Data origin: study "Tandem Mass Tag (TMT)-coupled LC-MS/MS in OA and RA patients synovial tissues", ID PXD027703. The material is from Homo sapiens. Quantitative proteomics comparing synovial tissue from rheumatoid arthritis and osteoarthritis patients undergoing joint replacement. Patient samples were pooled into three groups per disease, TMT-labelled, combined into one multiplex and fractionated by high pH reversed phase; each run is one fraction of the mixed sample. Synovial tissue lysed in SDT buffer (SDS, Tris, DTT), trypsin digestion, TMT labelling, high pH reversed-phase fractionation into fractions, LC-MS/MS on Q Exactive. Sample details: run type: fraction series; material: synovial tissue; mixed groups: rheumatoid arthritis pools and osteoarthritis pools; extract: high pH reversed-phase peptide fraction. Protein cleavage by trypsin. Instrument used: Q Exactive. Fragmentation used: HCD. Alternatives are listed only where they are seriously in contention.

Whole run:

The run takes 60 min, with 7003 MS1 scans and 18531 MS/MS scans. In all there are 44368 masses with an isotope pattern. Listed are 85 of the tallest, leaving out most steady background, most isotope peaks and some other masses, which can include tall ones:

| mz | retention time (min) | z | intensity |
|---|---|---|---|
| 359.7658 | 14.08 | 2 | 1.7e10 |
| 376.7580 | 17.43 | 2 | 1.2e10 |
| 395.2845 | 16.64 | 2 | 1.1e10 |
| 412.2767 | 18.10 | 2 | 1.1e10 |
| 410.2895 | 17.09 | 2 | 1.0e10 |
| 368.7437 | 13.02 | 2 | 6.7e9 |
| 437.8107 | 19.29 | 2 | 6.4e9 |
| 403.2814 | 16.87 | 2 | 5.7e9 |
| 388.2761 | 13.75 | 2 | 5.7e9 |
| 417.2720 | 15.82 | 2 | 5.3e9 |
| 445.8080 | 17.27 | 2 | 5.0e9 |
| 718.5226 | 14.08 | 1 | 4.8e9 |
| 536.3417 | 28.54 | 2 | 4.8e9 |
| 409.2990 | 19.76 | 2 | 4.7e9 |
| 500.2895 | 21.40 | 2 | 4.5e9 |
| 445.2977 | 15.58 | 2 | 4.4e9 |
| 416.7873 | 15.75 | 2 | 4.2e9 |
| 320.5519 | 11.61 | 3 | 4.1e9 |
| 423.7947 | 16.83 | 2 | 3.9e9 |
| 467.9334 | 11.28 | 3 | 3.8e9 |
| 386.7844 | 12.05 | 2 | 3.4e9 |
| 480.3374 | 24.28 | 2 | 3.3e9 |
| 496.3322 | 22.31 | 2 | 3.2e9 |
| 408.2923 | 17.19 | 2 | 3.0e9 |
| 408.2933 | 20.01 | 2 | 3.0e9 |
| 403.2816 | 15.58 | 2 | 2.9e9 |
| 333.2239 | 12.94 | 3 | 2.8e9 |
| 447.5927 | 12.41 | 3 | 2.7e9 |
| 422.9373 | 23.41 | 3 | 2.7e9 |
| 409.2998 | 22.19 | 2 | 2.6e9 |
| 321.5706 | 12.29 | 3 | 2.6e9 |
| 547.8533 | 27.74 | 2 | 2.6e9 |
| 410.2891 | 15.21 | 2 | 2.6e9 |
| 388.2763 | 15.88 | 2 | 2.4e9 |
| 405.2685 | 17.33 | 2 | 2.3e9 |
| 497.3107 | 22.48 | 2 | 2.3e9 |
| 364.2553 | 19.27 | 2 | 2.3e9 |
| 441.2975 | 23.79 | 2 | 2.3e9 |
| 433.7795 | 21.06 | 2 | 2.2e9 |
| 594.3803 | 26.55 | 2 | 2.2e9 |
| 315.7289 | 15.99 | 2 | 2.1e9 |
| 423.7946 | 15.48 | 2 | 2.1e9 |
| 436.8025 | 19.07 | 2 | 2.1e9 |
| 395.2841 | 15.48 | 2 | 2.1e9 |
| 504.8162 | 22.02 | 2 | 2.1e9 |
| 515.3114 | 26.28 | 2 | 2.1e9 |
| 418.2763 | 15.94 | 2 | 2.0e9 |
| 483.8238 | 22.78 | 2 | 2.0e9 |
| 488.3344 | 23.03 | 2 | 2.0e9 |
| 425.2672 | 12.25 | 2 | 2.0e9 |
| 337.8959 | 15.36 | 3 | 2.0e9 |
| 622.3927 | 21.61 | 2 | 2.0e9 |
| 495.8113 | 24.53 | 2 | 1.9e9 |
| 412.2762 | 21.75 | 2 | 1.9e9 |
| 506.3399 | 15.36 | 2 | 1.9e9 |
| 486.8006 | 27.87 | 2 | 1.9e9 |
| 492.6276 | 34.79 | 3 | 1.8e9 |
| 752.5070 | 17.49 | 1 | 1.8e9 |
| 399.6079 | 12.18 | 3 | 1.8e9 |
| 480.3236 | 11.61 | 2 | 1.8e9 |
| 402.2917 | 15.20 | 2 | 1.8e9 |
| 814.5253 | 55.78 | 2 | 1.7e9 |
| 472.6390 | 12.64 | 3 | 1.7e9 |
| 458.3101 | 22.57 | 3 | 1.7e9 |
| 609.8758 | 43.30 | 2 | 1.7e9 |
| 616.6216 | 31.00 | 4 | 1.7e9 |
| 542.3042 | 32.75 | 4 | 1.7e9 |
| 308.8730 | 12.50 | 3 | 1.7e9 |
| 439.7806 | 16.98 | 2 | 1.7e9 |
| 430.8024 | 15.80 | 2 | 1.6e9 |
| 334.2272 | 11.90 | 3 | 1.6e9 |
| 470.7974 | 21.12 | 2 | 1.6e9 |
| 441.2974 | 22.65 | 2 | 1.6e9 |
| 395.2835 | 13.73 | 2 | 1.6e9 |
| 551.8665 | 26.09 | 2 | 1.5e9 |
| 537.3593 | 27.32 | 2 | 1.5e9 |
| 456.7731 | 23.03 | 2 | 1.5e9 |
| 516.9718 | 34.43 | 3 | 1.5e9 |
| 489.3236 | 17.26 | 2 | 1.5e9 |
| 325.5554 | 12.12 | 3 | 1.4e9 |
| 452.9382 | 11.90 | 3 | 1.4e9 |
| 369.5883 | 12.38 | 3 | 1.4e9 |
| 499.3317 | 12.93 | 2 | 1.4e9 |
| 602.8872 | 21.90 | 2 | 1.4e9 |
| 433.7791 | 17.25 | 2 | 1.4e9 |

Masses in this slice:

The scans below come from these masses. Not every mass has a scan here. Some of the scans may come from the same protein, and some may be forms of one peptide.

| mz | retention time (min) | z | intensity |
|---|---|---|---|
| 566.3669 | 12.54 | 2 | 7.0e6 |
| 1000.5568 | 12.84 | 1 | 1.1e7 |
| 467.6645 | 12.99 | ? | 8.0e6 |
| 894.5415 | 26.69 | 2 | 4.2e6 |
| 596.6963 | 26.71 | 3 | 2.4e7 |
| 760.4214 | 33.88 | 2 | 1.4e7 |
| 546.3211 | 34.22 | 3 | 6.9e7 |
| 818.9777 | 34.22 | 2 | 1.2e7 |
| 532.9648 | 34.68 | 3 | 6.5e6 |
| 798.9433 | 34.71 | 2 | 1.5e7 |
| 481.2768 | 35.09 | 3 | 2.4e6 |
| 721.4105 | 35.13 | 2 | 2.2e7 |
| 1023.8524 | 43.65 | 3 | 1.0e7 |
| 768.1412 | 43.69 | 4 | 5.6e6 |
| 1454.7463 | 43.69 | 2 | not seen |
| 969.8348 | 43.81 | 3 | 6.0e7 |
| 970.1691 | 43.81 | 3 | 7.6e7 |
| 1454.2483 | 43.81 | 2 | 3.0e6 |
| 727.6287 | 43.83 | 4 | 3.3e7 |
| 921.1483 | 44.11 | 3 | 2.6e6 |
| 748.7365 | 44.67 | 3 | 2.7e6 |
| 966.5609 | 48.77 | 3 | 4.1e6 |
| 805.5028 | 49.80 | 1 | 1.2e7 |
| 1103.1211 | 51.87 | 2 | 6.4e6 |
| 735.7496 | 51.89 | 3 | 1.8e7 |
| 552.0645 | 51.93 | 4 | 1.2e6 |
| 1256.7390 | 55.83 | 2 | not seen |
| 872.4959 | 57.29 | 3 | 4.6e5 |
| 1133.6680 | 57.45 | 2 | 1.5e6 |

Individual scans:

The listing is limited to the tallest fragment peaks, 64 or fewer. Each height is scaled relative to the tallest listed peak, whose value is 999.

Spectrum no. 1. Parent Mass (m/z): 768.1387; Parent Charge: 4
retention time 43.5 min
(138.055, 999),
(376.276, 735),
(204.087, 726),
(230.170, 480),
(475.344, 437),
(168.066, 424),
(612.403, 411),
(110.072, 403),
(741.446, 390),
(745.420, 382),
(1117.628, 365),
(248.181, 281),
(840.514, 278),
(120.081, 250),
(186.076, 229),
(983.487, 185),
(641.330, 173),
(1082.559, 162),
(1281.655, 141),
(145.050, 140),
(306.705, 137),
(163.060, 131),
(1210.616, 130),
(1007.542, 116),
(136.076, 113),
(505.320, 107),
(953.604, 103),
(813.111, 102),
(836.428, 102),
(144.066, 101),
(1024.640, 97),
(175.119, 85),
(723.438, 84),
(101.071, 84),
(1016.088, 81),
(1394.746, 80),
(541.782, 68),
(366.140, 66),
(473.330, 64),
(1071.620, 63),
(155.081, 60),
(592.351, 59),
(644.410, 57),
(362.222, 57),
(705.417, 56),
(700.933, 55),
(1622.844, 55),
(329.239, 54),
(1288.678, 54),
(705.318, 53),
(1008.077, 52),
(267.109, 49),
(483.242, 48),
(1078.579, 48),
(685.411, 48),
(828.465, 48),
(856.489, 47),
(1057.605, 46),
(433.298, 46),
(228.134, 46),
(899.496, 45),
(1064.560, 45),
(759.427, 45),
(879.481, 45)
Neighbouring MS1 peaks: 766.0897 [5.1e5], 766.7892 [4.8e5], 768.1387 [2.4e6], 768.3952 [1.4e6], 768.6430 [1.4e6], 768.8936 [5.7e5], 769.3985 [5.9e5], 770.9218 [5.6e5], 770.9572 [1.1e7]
Fragment ions:
101.071  Imm-Q
110.072  Imm-H
120.081  Imm-F
138.055  HexNAc fragment
144.066  HexNAc fragment
168.066  HexNAc-2H2O
186.076  HexNAc-H2O
204.087  HexNAc
228.134  internal VQ
230.170  whole tag
267.109  internal EH
306.705  y3 2+
362.222  y4-H2O 2+
366.140  HexHexNAc
376.276  y1
475.344  y2
612.403  y3
723.438  y4-H2O
741.446  y4
745.420  Y1 3+
813.111  Y2 3+
828.465  b13 2+
840.514  y5
879.481  b6
953.604  y6
1007.542  b7
1016.088  Y0 2+
1024.640  y7
1078.579  b8
1117.628  Y1 2+
Possible identities:
  [TMT6plex]-TN[Glycan:HexNAc2Hex3Fuc1]STFVQALVEHVK[TMT6plex] (90%)
Source protein: Prosaposin (PSAP, P07602)

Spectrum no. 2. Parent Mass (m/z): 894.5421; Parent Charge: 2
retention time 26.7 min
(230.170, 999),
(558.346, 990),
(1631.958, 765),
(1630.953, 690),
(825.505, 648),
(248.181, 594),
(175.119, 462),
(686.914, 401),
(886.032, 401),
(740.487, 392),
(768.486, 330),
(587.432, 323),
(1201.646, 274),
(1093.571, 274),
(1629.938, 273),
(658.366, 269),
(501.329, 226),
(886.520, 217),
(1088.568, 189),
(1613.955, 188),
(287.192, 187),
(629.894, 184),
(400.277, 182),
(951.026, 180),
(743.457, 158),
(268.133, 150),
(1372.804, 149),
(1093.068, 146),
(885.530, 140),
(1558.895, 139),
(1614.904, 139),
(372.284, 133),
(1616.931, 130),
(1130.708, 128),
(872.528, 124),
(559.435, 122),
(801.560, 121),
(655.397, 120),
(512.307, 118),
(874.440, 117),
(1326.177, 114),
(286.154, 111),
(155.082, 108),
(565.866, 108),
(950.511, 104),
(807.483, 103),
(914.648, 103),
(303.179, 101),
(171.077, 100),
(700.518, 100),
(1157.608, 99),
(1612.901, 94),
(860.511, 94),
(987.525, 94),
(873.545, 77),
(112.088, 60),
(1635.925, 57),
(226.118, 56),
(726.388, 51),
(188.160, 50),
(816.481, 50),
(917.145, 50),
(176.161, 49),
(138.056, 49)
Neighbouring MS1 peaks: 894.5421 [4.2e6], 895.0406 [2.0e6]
Fragment ions:
112.088  Imm-R-NH3
175.119  y1
230.170  whole tag
286.154  y2-NH3
303.179  y2
559.435  a1
565.866  b6 2+
587.432  b1
629.894  b7 2+
658.366  y5
686.914  b8 2+
700.518  b2
743.457  b9 2+
801.560  b3
807.483  b10 2+
874.440  y7
885.530  p-H2O 2+
886.032  p-NH3 2+
914.648  b4
987.525  y8
1088.568  y9
1130.708  b6
1201.646  y10
1372.804  b8
1613.955  b10
Possible identities:
  [TMT6plex]-K[TMT6plex]LTISEQNIQR (99%)
Source protein: Apolipoprotein B-100 (APOB, P04114)

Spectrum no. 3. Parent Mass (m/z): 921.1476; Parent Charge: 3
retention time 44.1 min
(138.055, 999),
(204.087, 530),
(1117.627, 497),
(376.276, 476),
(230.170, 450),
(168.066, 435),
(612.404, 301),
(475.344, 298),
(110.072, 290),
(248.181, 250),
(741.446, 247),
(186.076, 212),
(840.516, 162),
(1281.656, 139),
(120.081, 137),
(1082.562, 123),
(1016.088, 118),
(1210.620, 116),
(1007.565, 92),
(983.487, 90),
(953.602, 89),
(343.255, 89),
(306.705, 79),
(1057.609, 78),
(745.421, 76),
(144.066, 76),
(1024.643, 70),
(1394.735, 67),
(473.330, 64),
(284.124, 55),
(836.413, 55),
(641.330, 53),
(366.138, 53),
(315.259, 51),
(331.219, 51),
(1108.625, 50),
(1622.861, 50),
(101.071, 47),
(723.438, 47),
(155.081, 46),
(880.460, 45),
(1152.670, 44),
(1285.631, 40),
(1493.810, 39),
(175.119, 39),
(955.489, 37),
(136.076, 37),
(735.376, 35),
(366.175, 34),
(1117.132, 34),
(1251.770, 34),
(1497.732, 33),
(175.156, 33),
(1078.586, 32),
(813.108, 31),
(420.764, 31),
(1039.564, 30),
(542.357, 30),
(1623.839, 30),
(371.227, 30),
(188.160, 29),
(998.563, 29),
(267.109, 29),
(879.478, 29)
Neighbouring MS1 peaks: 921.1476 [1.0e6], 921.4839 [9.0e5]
Fragment ions:
101.071  Imm-Q
110.072  Imm-H
120.081  Imm-F
138.055  HexNAc fragment
144.066  HexNAc fragment
168.066  HexNAc-2H2O
186.076  HexNAc-H2O
204.087  HexNAc
230.170  whole tag
267.109  internal EH
306.705  y3 2+
331.219  b1
366.138  HexHexNAc
366.175  internal VEH
371.227  y4 2+
376.276  y1
420.764  y5 2+
475.344  y2
612.404  y3
723.438  y4-H2O
741.446  y4
745.421  Y1 3+
813.108  Y2 3+
840.516  y5
879.478  b6
953.602  y6
1016.088  Y0 2+
1024.643  y7
1078.586  b8
1117.627  Y1 2+
1251.770  y9
Possible identities:
  [TMT6plex]-TN[Glycan:HexNAc2Hex2]STFVQALVEHVK[TMT6plex] (90%)
Source protein: Prosaposin (PSAP, P07602)

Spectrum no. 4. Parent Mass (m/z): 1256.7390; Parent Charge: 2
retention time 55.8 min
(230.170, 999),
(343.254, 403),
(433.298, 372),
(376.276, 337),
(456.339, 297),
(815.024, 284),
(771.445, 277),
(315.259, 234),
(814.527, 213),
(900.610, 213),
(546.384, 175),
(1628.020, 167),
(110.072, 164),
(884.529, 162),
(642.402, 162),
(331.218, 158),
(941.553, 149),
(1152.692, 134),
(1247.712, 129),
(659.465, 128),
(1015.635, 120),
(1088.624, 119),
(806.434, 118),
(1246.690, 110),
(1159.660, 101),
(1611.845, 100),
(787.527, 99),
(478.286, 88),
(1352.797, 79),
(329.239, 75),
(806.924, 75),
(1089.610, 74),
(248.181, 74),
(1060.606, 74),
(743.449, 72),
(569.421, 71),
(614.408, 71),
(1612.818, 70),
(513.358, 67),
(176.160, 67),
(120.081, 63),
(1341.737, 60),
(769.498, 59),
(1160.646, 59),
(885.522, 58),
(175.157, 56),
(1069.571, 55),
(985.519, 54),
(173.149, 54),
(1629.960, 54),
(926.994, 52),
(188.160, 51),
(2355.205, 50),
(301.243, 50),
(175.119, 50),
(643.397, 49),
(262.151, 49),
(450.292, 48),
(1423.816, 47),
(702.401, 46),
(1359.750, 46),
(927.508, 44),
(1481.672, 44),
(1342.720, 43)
Fragment ions:
110.072  Imm-H
120.081  Imm-F
230.170  whole tag
315.259  a1
343.254  b1
376.276  y1
433.298  y2
456.339  b2
513.358  b3
546.384  y3
614.408  a4
642.402  b4
659.465  y4
743.449  a5
771.445  b5
787.527  y5
806.434  b13 2+
884.529  b6
900.610  y6
926.994  b15 2+
941.553  b7
1015.635  y7
1088.624  b8
1152.692  y8
1159.660  b9
1246.690  b10
1247.712  p-NH3 2+
1352.797  y10
1611.845  b13
Possible identities:
  [TMT6plex]-ILGEELGFASLHDLQLLGK[TMT6plex] as its M+1 isotope (99%)
Source protein: Apolipoprotein B-100 (APOB, P04114)

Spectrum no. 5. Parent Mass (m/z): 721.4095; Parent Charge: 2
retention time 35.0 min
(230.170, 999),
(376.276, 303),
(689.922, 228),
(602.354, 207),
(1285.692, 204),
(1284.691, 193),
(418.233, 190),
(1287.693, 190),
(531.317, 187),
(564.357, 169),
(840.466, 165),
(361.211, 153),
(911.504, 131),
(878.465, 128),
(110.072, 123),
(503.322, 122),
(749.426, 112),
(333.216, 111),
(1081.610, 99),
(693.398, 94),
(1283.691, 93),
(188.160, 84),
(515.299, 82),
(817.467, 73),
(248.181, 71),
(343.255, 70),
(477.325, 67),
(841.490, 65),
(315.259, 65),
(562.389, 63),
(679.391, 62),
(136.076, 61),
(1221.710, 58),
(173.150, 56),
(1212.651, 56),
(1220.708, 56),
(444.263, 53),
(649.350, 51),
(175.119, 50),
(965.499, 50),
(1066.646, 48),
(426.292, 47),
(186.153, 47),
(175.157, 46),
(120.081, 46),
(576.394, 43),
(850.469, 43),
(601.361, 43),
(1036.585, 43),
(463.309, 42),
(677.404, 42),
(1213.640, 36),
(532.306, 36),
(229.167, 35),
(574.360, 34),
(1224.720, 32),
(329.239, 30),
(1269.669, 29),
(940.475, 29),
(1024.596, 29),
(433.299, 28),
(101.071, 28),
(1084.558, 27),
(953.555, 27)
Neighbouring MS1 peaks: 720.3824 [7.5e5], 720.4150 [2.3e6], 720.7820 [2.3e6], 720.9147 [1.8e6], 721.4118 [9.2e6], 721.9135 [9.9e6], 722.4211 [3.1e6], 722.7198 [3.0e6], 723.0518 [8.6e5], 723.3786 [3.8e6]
Fragment ions:
120.081  Imm-F
230.170  whole tag
333.216  a1
361.211  b1
376.276  y1
418.233  b2
477.325  y2
503.322  a3
531.317  b3
532.306  y8-H2O 2+
564.357  y3
574.360  a4
602.354  b4
693.398  y4
749.426  b5
840.466  y5
850.469  a6
878.465  b6
911.504  y6
965.499  b7
1024.596  y7
1081.610  y8
Possible identities:
  [TMT6plex]-MGLAFESTK[TMT6plex] (99%)
Source protein: Apolipoprotein B-100 (APOB, P04114)

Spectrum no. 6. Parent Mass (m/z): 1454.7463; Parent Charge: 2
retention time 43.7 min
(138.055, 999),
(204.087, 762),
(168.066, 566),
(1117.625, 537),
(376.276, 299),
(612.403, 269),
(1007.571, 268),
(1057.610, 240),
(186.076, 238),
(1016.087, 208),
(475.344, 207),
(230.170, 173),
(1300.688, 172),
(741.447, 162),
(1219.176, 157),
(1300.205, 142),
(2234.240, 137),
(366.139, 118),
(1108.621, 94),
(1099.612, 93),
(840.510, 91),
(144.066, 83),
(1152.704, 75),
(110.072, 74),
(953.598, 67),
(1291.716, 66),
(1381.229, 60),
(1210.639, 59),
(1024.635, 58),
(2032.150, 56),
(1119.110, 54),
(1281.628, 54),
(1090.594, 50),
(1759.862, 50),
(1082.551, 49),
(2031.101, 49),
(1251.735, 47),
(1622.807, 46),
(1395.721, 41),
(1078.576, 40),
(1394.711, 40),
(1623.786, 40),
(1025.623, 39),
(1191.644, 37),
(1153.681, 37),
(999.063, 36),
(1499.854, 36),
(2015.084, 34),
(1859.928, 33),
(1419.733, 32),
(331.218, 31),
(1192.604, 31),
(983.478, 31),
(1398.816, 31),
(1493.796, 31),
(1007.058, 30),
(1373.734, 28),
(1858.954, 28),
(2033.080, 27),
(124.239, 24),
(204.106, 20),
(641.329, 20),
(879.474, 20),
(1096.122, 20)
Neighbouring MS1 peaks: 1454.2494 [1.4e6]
Fragment ions:
110.072  Imm-H
138.055  HexNAc fragment
144.066  HexNAc fragment
168.066  HexNAc-2H2O
186.076  HexNAc-H2O
204.087  HexNAc
230.170  whole tag
331.218  b1
366.139  HexHexNAc
376.276  y1
475.344  y2
612.403  y3
741.447  y4
840.510  y5
879.474  b6
953.598  y6
1016.087  Y0 2+
1024.635  y7
1078.576  b8
1117.625  Y1 2+
1152.704  y8
1191.644  b9
1219.176  Y2 2+
1300.205  Y3 2+
1381.229  Y4 2+
1398.816  y10
2234.240  Y1
Possible identities:
  [TMT6plex]-TNSTFVQALVEHVK[TMT6plex], glycosylated (about 876 Da of glycan, composition uncertain), taking the precursor as the M+1 isotope peak (90%)
Source protein: Prosaposin (PSAP, P07602)

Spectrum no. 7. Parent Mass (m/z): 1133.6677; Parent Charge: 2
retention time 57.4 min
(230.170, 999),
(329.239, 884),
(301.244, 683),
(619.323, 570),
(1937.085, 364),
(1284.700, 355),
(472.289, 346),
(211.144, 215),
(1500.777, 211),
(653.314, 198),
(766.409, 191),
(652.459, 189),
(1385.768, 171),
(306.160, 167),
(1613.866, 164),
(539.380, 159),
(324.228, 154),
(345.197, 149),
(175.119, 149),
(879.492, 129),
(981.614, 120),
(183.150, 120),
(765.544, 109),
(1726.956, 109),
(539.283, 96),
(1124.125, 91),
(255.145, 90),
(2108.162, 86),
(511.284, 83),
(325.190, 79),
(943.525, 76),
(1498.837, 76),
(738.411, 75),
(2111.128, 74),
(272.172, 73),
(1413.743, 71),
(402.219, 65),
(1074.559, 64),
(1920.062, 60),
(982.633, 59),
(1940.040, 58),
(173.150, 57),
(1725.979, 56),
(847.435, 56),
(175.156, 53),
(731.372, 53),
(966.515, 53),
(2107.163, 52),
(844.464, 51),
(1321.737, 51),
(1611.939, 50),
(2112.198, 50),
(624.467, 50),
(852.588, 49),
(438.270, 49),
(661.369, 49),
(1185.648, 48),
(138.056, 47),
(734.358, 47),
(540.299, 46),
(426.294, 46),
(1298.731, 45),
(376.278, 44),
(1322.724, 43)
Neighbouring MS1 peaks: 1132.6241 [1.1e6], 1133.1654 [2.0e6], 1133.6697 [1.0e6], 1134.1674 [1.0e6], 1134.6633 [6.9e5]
Fragment ions:
175.119  y1
183.150  internal PL-CO
211.144  internal PL
230.170  whole tag
301.244  a1
306.160  y2
324.228  internal PLL
325.190  internal PIN
329.239  b1
426.294  b2
438.270  internal PINI
539.380  b3
619.323  y5
624.467  a4
652.459  b4
734.358  y6
765.544  b5
847.435  y7
852.588  b6
981.614  b7
1074.559  y9
1284.700  y11
1413.743  y12
1500.777  y13
1613.866  y14
1726.956  y15
1920.062  y17-NH3
1937.085  y17
Possible identities:
  [TMT6plex]-VPLLLSEPINIIDALEMR as its M+1 isotope (90%)
Source protein: Apolipoprotein B-100 (APOB, P04114)

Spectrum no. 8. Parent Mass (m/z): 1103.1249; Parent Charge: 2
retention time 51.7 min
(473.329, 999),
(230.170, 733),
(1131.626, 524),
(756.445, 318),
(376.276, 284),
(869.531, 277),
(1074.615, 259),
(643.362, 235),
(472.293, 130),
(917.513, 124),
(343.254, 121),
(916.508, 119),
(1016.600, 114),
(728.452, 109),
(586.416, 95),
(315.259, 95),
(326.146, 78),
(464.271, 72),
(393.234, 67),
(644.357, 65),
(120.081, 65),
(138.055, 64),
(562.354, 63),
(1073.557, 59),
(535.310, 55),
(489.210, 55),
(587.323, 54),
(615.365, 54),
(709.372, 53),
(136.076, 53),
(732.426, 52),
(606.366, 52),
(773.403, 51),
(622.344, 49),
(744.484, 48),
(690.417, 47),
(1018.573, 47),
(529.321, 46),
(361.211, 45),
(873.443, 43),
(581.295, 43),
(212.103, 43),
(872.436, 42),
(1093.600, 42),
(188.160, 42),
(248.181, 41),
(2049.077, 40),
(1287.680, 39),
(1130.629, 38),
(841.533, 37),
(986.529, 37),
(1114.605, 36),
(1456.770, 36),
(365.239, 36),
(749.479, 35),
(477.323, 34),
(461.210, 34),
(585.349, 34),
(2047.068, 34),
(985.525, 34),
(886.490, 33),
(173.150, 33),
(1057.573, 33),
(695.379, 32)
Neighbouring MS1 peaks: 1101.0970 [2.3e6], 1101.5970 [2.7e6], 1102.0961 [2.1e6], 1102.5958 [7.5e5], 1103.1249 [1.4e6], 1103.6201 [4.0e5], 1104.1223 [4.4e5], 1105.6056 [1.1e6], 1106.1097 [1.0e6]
Fragment ions:
120.081  Imm-F
136.076  Imm-Y
212.103  internal PN
230.170  whole tag
315.259  a1
326.146  internal PNN
343.254  b1
376.276  y1
472.293  b2
473.329  y2
489.210  internal PNNY
529.321  b3
586.416  y3
615.365  a4
643.362  b4
728.452  a5
749.479  y4
756.445  b5
841.533  a6
869.531  b6
1016.600  b7
1074.615  y7
1114.605  b8-NH3
1131.626  b8
1456.770  b11
Possible identities:
  [TMT6plex]-IEGNLIFDPNNYLPK[TMT6plex] (99%)
Source protein: Apolipoprotein B-100 (APOB, P04114)
Probable co-eluting peptide: [TMT6plex]-YAASSYLSLTPEQWK[TMT6plex], charge 2, m/z 1101.60; its peaks: b2 464.271, b3 535.310, y2 562.354, b4 622.344, y3 690.417, b5 709.372, b6 872.436, y5 916.508, b7 985.525

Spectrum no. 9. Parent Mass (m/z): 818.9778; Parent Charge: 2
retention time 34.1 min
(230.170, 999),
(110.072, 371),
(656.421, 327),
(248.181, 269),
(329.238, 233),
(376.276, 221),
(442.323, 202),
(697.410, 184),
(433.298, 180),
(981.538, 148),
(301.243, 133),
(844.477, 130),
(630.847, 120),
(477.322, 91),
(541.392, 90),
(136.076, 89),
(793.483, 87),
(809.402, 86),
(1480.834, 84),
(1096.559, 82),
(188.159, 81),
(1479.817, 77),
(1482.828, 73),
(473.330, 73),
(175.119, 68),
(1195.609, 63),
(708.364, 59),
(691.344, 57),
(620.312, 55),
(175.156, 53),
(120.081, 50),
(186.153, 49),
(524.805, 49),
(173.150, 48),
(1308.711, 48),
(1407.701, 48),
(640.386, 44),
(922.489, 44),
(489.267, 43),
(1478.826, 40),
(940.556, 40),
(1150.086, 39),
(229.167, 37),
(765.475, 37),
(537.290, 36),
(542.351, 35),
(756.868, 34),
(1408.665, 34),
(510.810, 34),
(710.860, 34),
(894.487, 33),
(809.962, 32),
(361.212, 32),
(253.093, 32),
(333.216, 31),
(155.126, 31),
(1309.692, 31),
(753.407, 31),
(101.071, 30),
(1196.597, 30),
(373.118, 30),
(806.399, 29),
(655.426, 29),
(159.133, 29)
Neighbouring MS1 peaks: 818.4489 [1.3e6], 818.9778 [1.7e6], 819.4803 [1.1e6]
Fragment ions:
110.072  Imm-H
120.081  Imm-F
136.076  Imm-Y
230.170  whole tag
253.093  internal DH
301.243  a1
329.238  b1
376.276  y1
442.323  b2
477.322  y2
541.392  b3
640.386  y3
656.421  b4
697.410  y4
793.483  b5
809.962  p-H2O 2+
844.477  y5
940.556  b6
981.538  y6
1096.559  y7
1308.711  y9
Possible identities:
  [TMT6plex]-VLVDHFGYTK[TMT6plex] (99%)
Source protein: Apolipoprotein B-100 (APOB, P04114)

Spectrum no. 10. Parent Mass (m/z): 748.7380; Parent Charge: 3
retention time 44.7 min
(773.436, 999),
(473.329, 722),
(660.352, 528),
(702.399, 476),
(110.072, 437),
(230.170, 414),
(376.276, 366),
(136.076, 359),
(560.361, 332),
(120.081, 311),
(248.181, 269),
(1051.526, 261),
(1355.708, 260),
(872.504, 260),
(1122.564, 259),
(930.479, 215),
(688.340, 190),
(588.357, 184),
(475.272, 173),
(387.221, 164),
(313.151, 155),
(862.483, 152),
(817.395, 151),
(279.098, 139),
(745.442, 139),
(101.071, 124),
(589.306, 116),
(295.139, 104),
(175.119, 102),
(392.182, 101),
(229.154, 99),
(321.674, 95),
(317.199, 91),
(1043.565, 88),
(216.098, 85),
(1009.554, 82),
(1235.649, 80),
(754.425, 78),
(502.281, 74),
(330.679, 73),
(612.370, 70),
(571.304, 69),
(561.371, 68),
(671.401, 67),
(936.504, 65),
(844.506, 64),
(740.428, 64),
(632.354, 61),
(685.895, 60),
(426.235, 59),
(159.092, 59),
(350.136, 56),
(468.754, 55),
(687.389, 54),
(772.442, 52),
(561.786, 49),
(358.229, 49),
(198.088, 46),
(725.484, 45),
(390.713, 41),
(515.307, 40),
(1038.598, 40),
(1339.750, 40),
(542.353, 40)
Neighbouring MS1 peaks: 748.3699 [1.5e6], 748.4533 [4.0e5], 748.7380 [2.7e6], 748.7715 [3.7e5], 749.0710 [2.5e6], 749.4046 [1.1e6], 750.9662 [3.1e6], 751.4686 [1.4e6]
Fragment ions:
101.071  Imm-Q
120.081  Imm-F
136.076  Imm-Y
198.088  internal QS-H2O
216.098  internal QS
230.170  whole tag
279.098  internal YD
295.139  internal QSP-H2O
313.151  internal QSP
317.199  b1
350.136  internal YDA
376.276  y1
392.182  internal LYD
473.329  y2
502.281  b3
542.353  y3-H2O
560.361  y3
571.304  b4-H2O
632.354  a5
660.352  b5
745.442  a6
773.436  b6
862.483  y6
936.504  b7
1009.554  y7
1051.526  b8
1122.564  b9
1235.649  b10
Possible identities:
  [TMT6plex]-SGQSALYDALFSSQSPK[TMT6plex] (99%)
Source protein: E3 SUMO-protein ligase RanBP2 (RANBP2, P49792) (or a close relative)

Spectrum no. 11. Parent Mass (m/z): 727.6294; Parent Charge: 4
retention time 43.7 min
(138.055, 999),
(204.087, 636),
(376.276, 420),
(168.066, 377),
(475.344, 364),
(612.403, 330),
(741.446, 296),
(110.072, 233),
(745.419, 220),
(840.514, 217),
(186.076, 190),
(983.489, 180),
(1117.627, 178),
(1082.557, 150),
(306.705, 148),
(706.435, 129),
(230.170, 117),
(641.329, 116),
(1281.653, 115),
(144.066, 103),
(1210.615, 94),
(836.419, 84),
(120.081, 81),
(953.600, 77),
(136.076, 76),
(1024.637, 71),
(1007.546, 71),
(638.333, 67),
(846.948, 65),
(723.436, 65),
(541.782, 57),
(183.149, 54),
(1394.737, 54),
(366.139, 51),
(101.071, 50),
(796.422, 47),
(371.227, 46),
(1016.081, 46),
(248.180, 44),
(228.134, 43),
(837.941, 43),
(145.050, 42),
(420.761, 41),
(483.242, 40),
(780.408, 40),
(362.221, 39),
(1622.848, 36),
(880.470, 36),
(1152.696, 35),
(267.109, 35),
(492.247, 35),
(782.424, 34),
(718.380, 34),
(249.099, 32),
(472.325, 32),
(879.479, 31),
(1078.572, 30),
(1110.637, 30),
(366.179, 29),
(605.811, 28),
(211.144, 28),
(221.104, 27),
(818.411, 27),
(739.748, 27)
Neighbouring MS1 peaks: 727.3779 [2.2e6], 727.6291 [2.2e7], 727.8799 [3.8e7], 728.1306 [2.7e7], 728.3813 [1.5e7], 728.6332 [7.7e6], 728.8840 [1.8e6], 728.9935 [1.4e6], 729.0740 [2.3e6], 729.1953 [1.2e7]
Fragment ions:
101.071  Imm-Q
110.072  Imm-H
120.081  Imm-F
138.055  HexNAc fragment
144.066  HexNAc fragment
168.066  HexNAc-2H2O
186.076  HexNAc-H2O
204.087  HexNAc
228.134  internal VQ
230.170  whole tag
249.099  internal EH-H2O
267.109  internal EH
306.705  y3 2+
362.221  y4-H2O 2+
366.139  HexHexNAc
366.179  internal VEH
371.227  y4 2+
376.276  y1
420.761  y5 2+
475.344  y2
612.403  y3
723.436  y4-H2O
741.446  y4
745.419  Y1 3+
780.408  b5
840.514  y5
879.479  b6
953.600  y6
1016.081  Y0 2+
1024.637  y7
1078.572  b8
1117.627  Y1 2+
1152.696  y8
Possible identities:
  [TMT6plex]-TNSTFVQALVEHVK[TMT6plex] plus an N-glycan near 876 Da; its composition is open (90%)
Source protein: Prosaposin (PSAP, P07602)

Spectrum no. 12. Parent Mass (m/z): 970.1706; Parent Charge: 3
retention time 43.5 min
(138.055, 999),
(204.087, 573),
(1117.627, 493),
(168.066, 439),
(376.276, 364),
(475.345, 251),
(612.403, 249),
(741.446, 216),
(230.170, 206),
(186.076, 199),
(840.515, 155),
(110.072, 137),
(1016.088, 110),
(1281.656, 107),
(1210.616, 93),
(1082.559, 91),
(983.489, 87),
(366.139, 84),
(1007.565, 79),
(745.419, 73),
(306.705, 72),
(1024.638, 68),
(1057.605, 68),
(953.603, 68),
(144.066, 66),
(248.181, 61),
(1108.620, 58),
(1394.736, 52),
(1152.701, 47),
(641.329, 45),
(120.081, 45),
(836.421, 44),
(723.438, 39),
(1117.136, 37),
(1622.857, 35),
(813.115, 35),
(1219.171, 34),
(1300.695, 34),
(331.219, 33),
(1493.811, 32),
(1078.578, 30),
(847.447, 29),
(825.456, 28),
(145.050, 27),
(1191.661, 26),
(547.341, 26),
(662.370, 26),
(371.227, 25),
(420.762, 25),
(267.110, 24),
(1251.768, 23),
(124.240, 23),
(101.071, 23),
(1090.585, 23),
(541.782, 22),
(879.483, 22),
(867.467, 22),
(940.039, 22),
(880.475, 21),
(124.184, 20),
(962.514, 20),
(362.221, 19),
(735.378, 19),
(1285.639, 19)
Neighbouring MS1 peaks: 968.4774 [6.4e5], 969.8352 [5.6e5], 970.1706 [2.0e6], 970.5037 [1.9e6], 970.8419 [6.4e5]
Fragment ions:
101.071  Imm-Q
110.072  Imm-H
120.081  Imm-F
138.055  HexNAc fragment
144.066  HexNAc fragment
168.066  HexNAc-2H2O
186.076  HexNAc-H2O
204.087  HexNAc
230.170  whole tag
267.110  internal EH
306.705  y3 2+
331.219  b1
362.221  y4-H2O 2+
366.139  HexHexNAc
371.227  y4 2+
376.276  y1
420.762  y5 2+
475.345  y2
612.403  y3
723.438  y4-H2O
741.446  y4
745.419  Y1 3+
813.115  Y2 3+
840.515  y5
879.483  b6
953.603  y6
1016.088  Y0 2+
1024.638  y7
1078.578  b8
1117.627  Y1 2+
1152.701  y8
1191.661  b9
1219.171  Y2 2+
1251.768  y9
Possible identities:
  [TMT6plex]-TN[Glycan:HexNAc2Hex2Fuc1]STFVQALVEHVK[TMT6plex] as its M+1 isotope (90%)
Source protein: Prosaposin (PSAP, P07602)

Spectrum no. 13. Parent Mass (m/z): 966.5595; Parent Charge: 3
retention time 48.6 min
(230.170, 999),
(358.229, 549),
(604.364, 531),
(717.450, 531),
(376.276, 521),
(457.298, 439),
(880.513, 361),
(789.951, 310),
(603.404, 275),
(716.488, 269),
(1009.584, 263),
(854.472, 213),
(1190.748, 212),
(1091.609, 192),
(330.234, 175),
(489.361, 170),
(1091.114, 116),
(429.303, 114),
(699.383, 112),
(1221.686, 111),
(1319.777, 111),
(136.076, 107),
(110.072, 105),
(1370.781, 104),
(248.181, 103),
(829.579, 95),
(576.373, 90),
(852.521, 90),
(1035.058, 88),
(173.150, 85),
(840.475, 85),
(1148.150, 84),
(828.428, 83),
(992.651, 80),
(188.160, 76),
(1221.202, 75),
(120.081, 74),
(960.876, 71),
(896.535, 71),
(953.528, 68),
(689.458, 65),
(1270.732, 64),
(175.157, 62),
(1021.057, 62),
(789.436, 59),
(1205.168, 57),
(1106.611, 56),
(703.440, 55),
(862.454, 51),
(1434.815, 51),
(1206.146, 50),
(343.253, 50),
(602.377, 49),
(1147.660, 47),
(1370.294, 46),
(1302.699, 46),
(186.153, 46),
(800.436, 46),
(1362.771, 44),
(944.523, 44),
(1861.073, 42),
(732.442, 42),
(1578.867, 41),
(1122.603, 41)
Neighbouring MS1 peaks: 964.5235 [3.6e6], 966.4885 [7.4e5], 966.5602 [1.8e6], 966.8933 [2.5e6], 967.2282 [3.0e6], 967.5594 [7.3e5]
Fragment ions:
120.081  Imm-F
136.076  Imm-Y
230.170  whole tag
330.234  a1
358.229  b1
376.276  y1
429.303  a2
457.298  b2
489.361  y2
576.373  a3
603.404  y3
604.364  b3
689.458  a4
716.488  y4
717.450  b4
732.442  b8 2+
789.951  b9 2+
828.428  internal PEK[TMT6plex]DE
829.579  y5
852.521  a5
854.472  b10 2+
880.513  b5
896.535  y11 2+
944.523  b12-H2O 2+
953.528  b12 2+
960.876  p-NH3 3+
1009.584  y13 2+
1035.058  b13 2+
1091.114  y14 2+
1091.609  b14 2+
1106.611  b7
1147.660  y15 2+
1148.150  b15 2+
1190.748  y8
1205.168  b16 2+
1221.202  y16 2+
1270.732  y17 2+
1319.777  y9
1434.815  y10
Possible identities:
  [TMT6plex]-QVFLYPEK[TMT6plex]DEPTYILNIK[TMT6plex] (99%)
Source protein: Apolipoprotein B-100 (APOB, P04114)

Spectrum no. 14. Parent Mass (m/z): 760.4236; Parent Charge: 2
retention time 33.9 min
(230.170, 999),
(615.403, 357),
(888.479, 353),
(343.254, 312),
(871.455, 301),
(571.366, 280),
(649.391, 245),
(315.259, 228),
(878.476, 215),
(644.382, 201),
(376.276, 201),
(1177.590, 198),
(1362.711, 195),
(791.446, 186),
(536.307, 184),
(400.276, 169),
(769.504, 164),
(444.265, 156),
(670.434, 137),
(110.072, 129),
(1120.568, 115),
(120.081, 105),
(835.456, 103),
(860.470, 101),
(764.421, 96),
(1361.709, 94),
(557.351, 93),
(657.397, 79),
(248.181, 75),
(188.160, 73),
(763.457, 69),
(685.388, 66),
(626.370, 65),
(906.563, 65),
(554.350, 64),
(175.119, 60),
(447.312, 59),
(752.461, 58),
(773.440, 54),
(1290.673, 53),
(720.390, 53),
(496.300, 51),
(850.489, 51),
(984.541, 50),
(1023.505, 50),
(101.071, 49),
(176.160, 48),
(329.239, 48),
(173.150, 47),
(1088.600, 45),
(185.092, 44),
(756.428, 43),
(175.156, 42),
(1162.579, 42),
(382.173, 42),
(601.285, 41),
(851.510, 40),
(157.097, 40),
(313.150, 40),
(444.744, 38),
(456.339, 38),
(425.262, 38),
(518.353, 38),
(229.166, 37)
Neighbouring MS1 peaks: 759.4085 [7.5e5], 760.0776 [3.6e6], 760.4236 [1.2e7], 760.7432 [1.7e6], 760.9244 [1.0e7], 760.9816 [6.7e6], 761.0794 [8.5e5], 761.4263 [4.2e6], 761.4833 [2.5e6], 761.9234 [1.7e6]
Fragment ions:
230.170  whole tag
315.259  a1
343.254  b1
376.276  y1
400.276  b2
536.307  y2
554.350  b4
649.391  y3
657.397  a5
685.388  b5
756.428  b6
764.421  y4
835.456  y5
871.455  b7
984.541  b8
1120.568  y8
1177.590  y9
Possible identities:
  [TMT6plex]-LGPGMADIC[Carbamidomethyl]K[TMT6plex] (99%)
Source protein: Prosaposin (PSAP, P07602)

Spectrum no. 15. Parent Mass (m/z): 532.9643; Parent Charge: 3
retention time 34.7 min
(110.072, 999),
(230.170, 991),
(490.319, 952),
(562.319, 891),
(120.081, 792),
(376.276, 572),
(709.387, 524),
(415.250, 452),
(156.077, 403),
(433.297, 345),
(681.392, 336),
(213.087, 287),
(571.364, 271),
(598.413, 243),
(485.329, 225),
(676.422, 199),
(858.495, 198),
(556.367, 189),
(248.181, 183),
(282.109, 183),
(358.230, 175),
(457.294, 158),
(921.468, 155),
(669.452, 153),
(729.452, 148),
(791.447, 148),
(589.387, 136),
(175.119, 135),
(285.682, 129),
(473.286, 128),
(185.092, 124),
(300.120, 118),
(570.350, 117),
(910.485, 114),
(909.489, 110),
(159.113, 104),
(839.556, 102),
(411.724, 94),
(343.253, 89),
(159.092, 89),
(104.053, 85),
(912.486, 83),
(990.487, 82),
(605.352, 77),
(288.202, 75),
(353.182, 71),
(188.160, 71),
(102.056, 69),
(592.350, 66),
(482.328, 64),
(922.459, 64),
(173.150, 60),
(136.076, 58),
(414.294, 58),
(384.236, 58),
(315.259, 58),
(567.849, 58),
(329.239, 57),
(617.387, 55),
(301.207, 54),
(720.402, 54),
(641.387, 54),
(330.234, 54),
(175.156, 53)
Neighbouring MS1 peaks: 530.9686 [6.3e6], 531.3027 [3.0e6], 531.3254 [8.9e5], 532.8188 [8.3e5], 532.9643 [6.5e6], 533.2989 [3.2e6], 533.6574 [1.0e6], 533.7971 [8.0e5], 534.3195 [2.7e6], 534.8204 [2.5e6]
Fragment ions:
120.081  Imm-F
230.170  whole tag
282.109  internal PDS-H2O
300.120  internal PDS
330.234  a1
358.230  b1
376.276  y1
415.250  b2
490.319  y2
562.319  b3
589.387  y3
676.422  y4
681.392  a4
709.387  b4
791.447  y5
921.468  b6
990.487  b7-H2O
Possible identities:
  [TMT6plex]-QGFFPDSVNK[TMT6plex] (99%)
Source protein: Apolipoprotein B-100 (APOB, P04114)

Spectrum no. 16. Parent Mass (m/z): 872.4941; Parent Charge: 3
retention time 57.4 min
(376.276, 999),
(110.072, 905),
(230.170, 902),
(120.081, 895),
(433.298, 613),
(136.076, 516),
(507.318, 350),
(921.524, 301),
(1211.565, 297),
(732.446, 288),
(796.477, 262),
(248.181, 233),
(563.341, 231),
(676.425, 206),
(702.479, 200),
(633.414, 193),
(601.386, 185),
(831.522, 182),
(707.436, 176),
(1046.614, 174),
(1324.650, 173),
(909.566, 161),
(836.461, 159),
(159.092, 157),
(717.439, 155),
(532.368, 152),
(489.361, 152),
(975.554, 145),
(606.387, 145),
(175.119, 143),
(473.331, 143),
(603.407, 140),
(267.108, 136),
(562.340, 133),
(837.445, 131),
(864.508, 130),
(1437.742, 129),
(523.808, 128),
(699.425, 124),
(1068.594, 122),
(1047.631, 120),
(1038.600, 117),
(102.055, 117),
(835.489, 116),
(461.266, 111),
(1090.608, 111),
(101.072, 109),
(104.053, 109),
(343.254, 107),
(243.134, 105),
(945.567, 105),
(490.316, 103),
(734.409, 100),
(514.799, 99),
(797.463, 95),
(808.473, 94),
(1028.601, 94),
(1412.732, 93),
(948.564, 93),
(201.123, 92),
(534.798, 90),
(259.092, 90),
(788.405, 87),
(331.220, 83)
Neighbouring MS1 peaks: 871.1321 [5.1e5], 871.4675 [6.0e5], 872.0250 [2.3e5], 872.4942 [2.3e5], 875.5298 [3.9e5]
Fragment ions:
102.055  Imm-E
120.081  Imm-F
230.170  whole tag
331.220  b1
376.276  y1
433.298  y2
562.340  y3
563.341  y3 iso1
699.425  b5-H2O
717.439  b5
732.446  y5
864.508  b6
921.524  b7
1068.594  b8
1412.732  b12
Possible identities:
  [TMT6plex]-TTLTAFGFASADLIEIGLEGK[TMT6plex] as its M+3 isotope (99%)
Source protein: Apolipoprotein B-100 (APOB, P04114)

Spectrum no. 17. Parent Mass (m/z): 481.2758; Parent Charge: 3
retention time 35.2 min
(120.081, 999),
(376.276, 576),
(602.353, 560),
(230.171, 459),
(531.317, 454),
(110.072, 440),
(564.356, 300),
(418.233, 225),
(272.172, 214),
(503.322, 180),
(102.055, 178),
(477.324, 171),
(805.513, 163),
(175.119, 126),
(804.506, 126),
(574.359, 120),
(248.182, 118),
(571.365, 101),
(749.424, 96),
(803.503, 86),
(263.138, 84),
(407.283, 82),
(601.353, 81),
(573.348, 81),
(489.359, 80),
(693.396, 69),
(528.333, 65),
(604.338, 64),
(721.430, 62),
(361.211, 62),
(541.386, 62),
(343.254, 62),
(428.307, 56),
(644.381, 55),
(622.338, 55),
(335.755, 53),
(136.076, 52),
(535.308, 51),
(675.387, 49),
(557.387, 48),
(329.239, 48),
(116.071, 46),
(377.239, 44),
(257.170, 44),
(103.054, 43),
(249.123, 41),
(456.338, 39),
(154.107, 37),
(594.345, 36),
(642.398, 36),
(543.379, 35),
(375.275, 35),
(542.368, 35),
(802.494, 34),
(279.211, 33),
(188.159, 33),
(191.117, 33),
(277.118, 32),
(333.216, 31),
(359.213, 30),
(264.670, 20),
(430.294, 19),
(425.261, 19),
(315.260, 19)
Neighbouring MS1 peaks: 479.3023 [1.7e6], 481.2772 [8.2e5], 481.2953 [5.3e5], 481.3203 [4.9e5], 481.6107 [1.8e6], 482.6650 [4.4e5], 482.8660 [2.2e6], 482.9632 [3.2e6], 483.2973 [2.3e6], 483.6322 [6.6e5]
The same neutral mass as scan 5, at another charge and at about the same time. Shared peaks include that scan's b2, b3, b4, b5, y1, y2, y3 and y4.
Fragment ions:
102.055  Imm-E
120.081  Imm-F
230.171  whole tag
249.123  internal FE-CO
277.118  internal FE
333.216  a1
361.211  b1
376.276  y1
418.233  b2
477.324  y2
503.322  a3
531.317  b3
564.356  y3
574.359  a4
602.353  b4
675.387  y4-H2O
693.396  y4
721.430  a5
749.424  b5
Possible identities:
  [TMT6plex]-MGLAFESTK[TMT6plex] (99%)
Source protein: Apolipoprotein B-100 (APOB, P04114)

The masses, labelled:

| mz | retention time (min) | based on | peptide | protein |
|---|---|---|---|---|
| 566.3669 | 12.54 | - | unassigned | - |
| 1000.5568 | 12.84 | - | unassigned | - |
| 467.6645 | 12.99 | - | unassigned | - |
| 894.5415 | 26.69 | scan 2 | [TMT6plex]-K[TMT6plex]LTISEQNIQR | APOB |
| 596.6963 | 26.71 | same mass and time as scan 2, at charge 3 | [TMT6plex]-K[TMT6plex]LTISEQNIQR | APOB |
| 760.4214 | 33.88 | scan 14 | [TMT6plex]-LGPGMADIC[Carbamidomethyl]K[TMT6plex] | PSAP |
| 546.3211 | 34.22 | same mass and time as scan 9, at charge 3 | [TMT6plex]-VLVDHFGYTK[TMT6plex] | APOB |
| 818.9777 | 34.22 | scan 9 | [TMT6plex]-VLVDHFGYTK[TMT6plex] | APOB |
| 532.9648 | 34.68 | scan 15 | [TMT6plex]-QGFFPDSVNK[TMT6plex] | APOB |
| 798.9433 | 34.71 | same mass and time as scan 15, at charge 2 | [TMT6plex]-QGFFPDSVNK[TMT6plex] | APOB |
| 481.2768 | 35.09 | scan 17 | [TMT6plex]-MGLAFESTK[TMT6plex] | APOB |
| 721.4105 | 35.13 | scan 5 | [TMT6plex]-MGLAFESTK[TMT6plex] | APOB |
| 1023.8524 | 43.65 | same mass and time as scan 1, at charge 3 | [TMT6plex]-TN[Glycan:HexNAc2Hex3Fuc1]STFVQALVEHVK[TMT6plex] | PSAP |
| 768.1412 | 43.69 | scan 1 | [TMT6plex]-TN[Glycan:HexNAc2Hex3Fuc1]STFVQALVEHVK[TMT6plex] | PSAP |
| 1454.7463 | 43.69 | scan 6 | [TMT6plex]-TNSTFVQALVEHVK[TMT6plex], glycosylated (about 876 Da of glycan, composition uncertain), taking the precursor as the M+1 isotope peak | PSAP |
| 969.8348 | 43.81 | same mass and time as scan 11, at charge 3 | [TMT6plex]-TNSTFVQALVEHVK[TMT6plex], glycosylated (about 876 Da of glycan, composition uncertain) | PSAP |
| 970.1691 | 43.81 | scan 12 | [TMT6plex]-TN[Glycan:HexNAc2Hex2Fuc1]STFVQALVEHVK[TMT6plex] as its M+1 isotope | PSAP |
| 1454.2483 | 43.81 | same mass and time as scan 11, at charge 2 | [TMT6plex]-TNSTFVQALVEHVK[TMT6plex] plus an N-glycan near 876 Da; its composition is open | PSAP |
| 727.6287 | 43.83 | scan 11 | [TMT6plex]-TNSTFVQALVEHVK[TMT6plex], glycosylated (about 876 Da of glycan, composition uncertain) | PSAP |
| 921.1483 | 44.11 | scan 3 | [TMT6plex]-TN[Glycan:HexNAc2Hex2]STFVQALVEHVK[TMT6plex] | PSAP |
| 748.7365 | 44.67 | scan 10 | [TMT6plex]-SGQSALYDALFSSQSPK[TMT6plex] | RANBP2 (or a close relative) |
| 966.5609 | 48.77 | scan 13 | [TMT6plex]-QVFLYPEK[TMT6plex]DEPTYILNIK[TMT6plex] | APOB |
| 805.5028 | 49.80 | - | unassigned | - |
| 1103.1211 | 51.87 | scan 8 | [TMT6plex]-IEGNLIFDPNNYLPK[TMT6plex] | APOB |
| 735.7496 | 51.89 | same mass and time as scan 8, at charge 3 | [TMT6plex]-IEGNLIFDPNNYLPK[TMT6plex] | APOB |
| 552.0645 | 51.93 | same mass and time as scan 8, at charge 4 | [TMT6plex]-IEGNLIFDPNNYLPK[TMT6plex] | APOB |
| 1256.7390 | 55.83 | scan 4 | [TMT6plex]-ILGEELGFASLHDLQLLGK[TMT6plex] as its M+1 isotope | APOB |
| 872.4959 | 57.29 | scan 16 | [TMT6plex]-TTLTAFGFASADLIEIGLEGK[TMT6plex] as its M+3 isotope | APOB |
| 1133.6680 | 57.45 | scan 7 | [TMT6plex]-VPLLLSEPINIIDALEMR as its M+1 isotope | APOB |

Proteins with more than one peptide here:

- Scans 1, 3, 6, 11, 12 and 14: 2 peptides of Prosaposin (PSAP, P07602). These scans cover residues 214-227 and 233-242 of its 524 residues.
- Scans 2, 4, 5, 7, 8, 9, 13, 15, 16 and 17: 9 peptides of Apolipoprotein B-100 (APOB, P04114). These scans cover residues 140-157, 306-314, 334-344, 655-669, 675-695, 708-717, 733-742, 779-797 and 2026-2043 of its 4563 residues.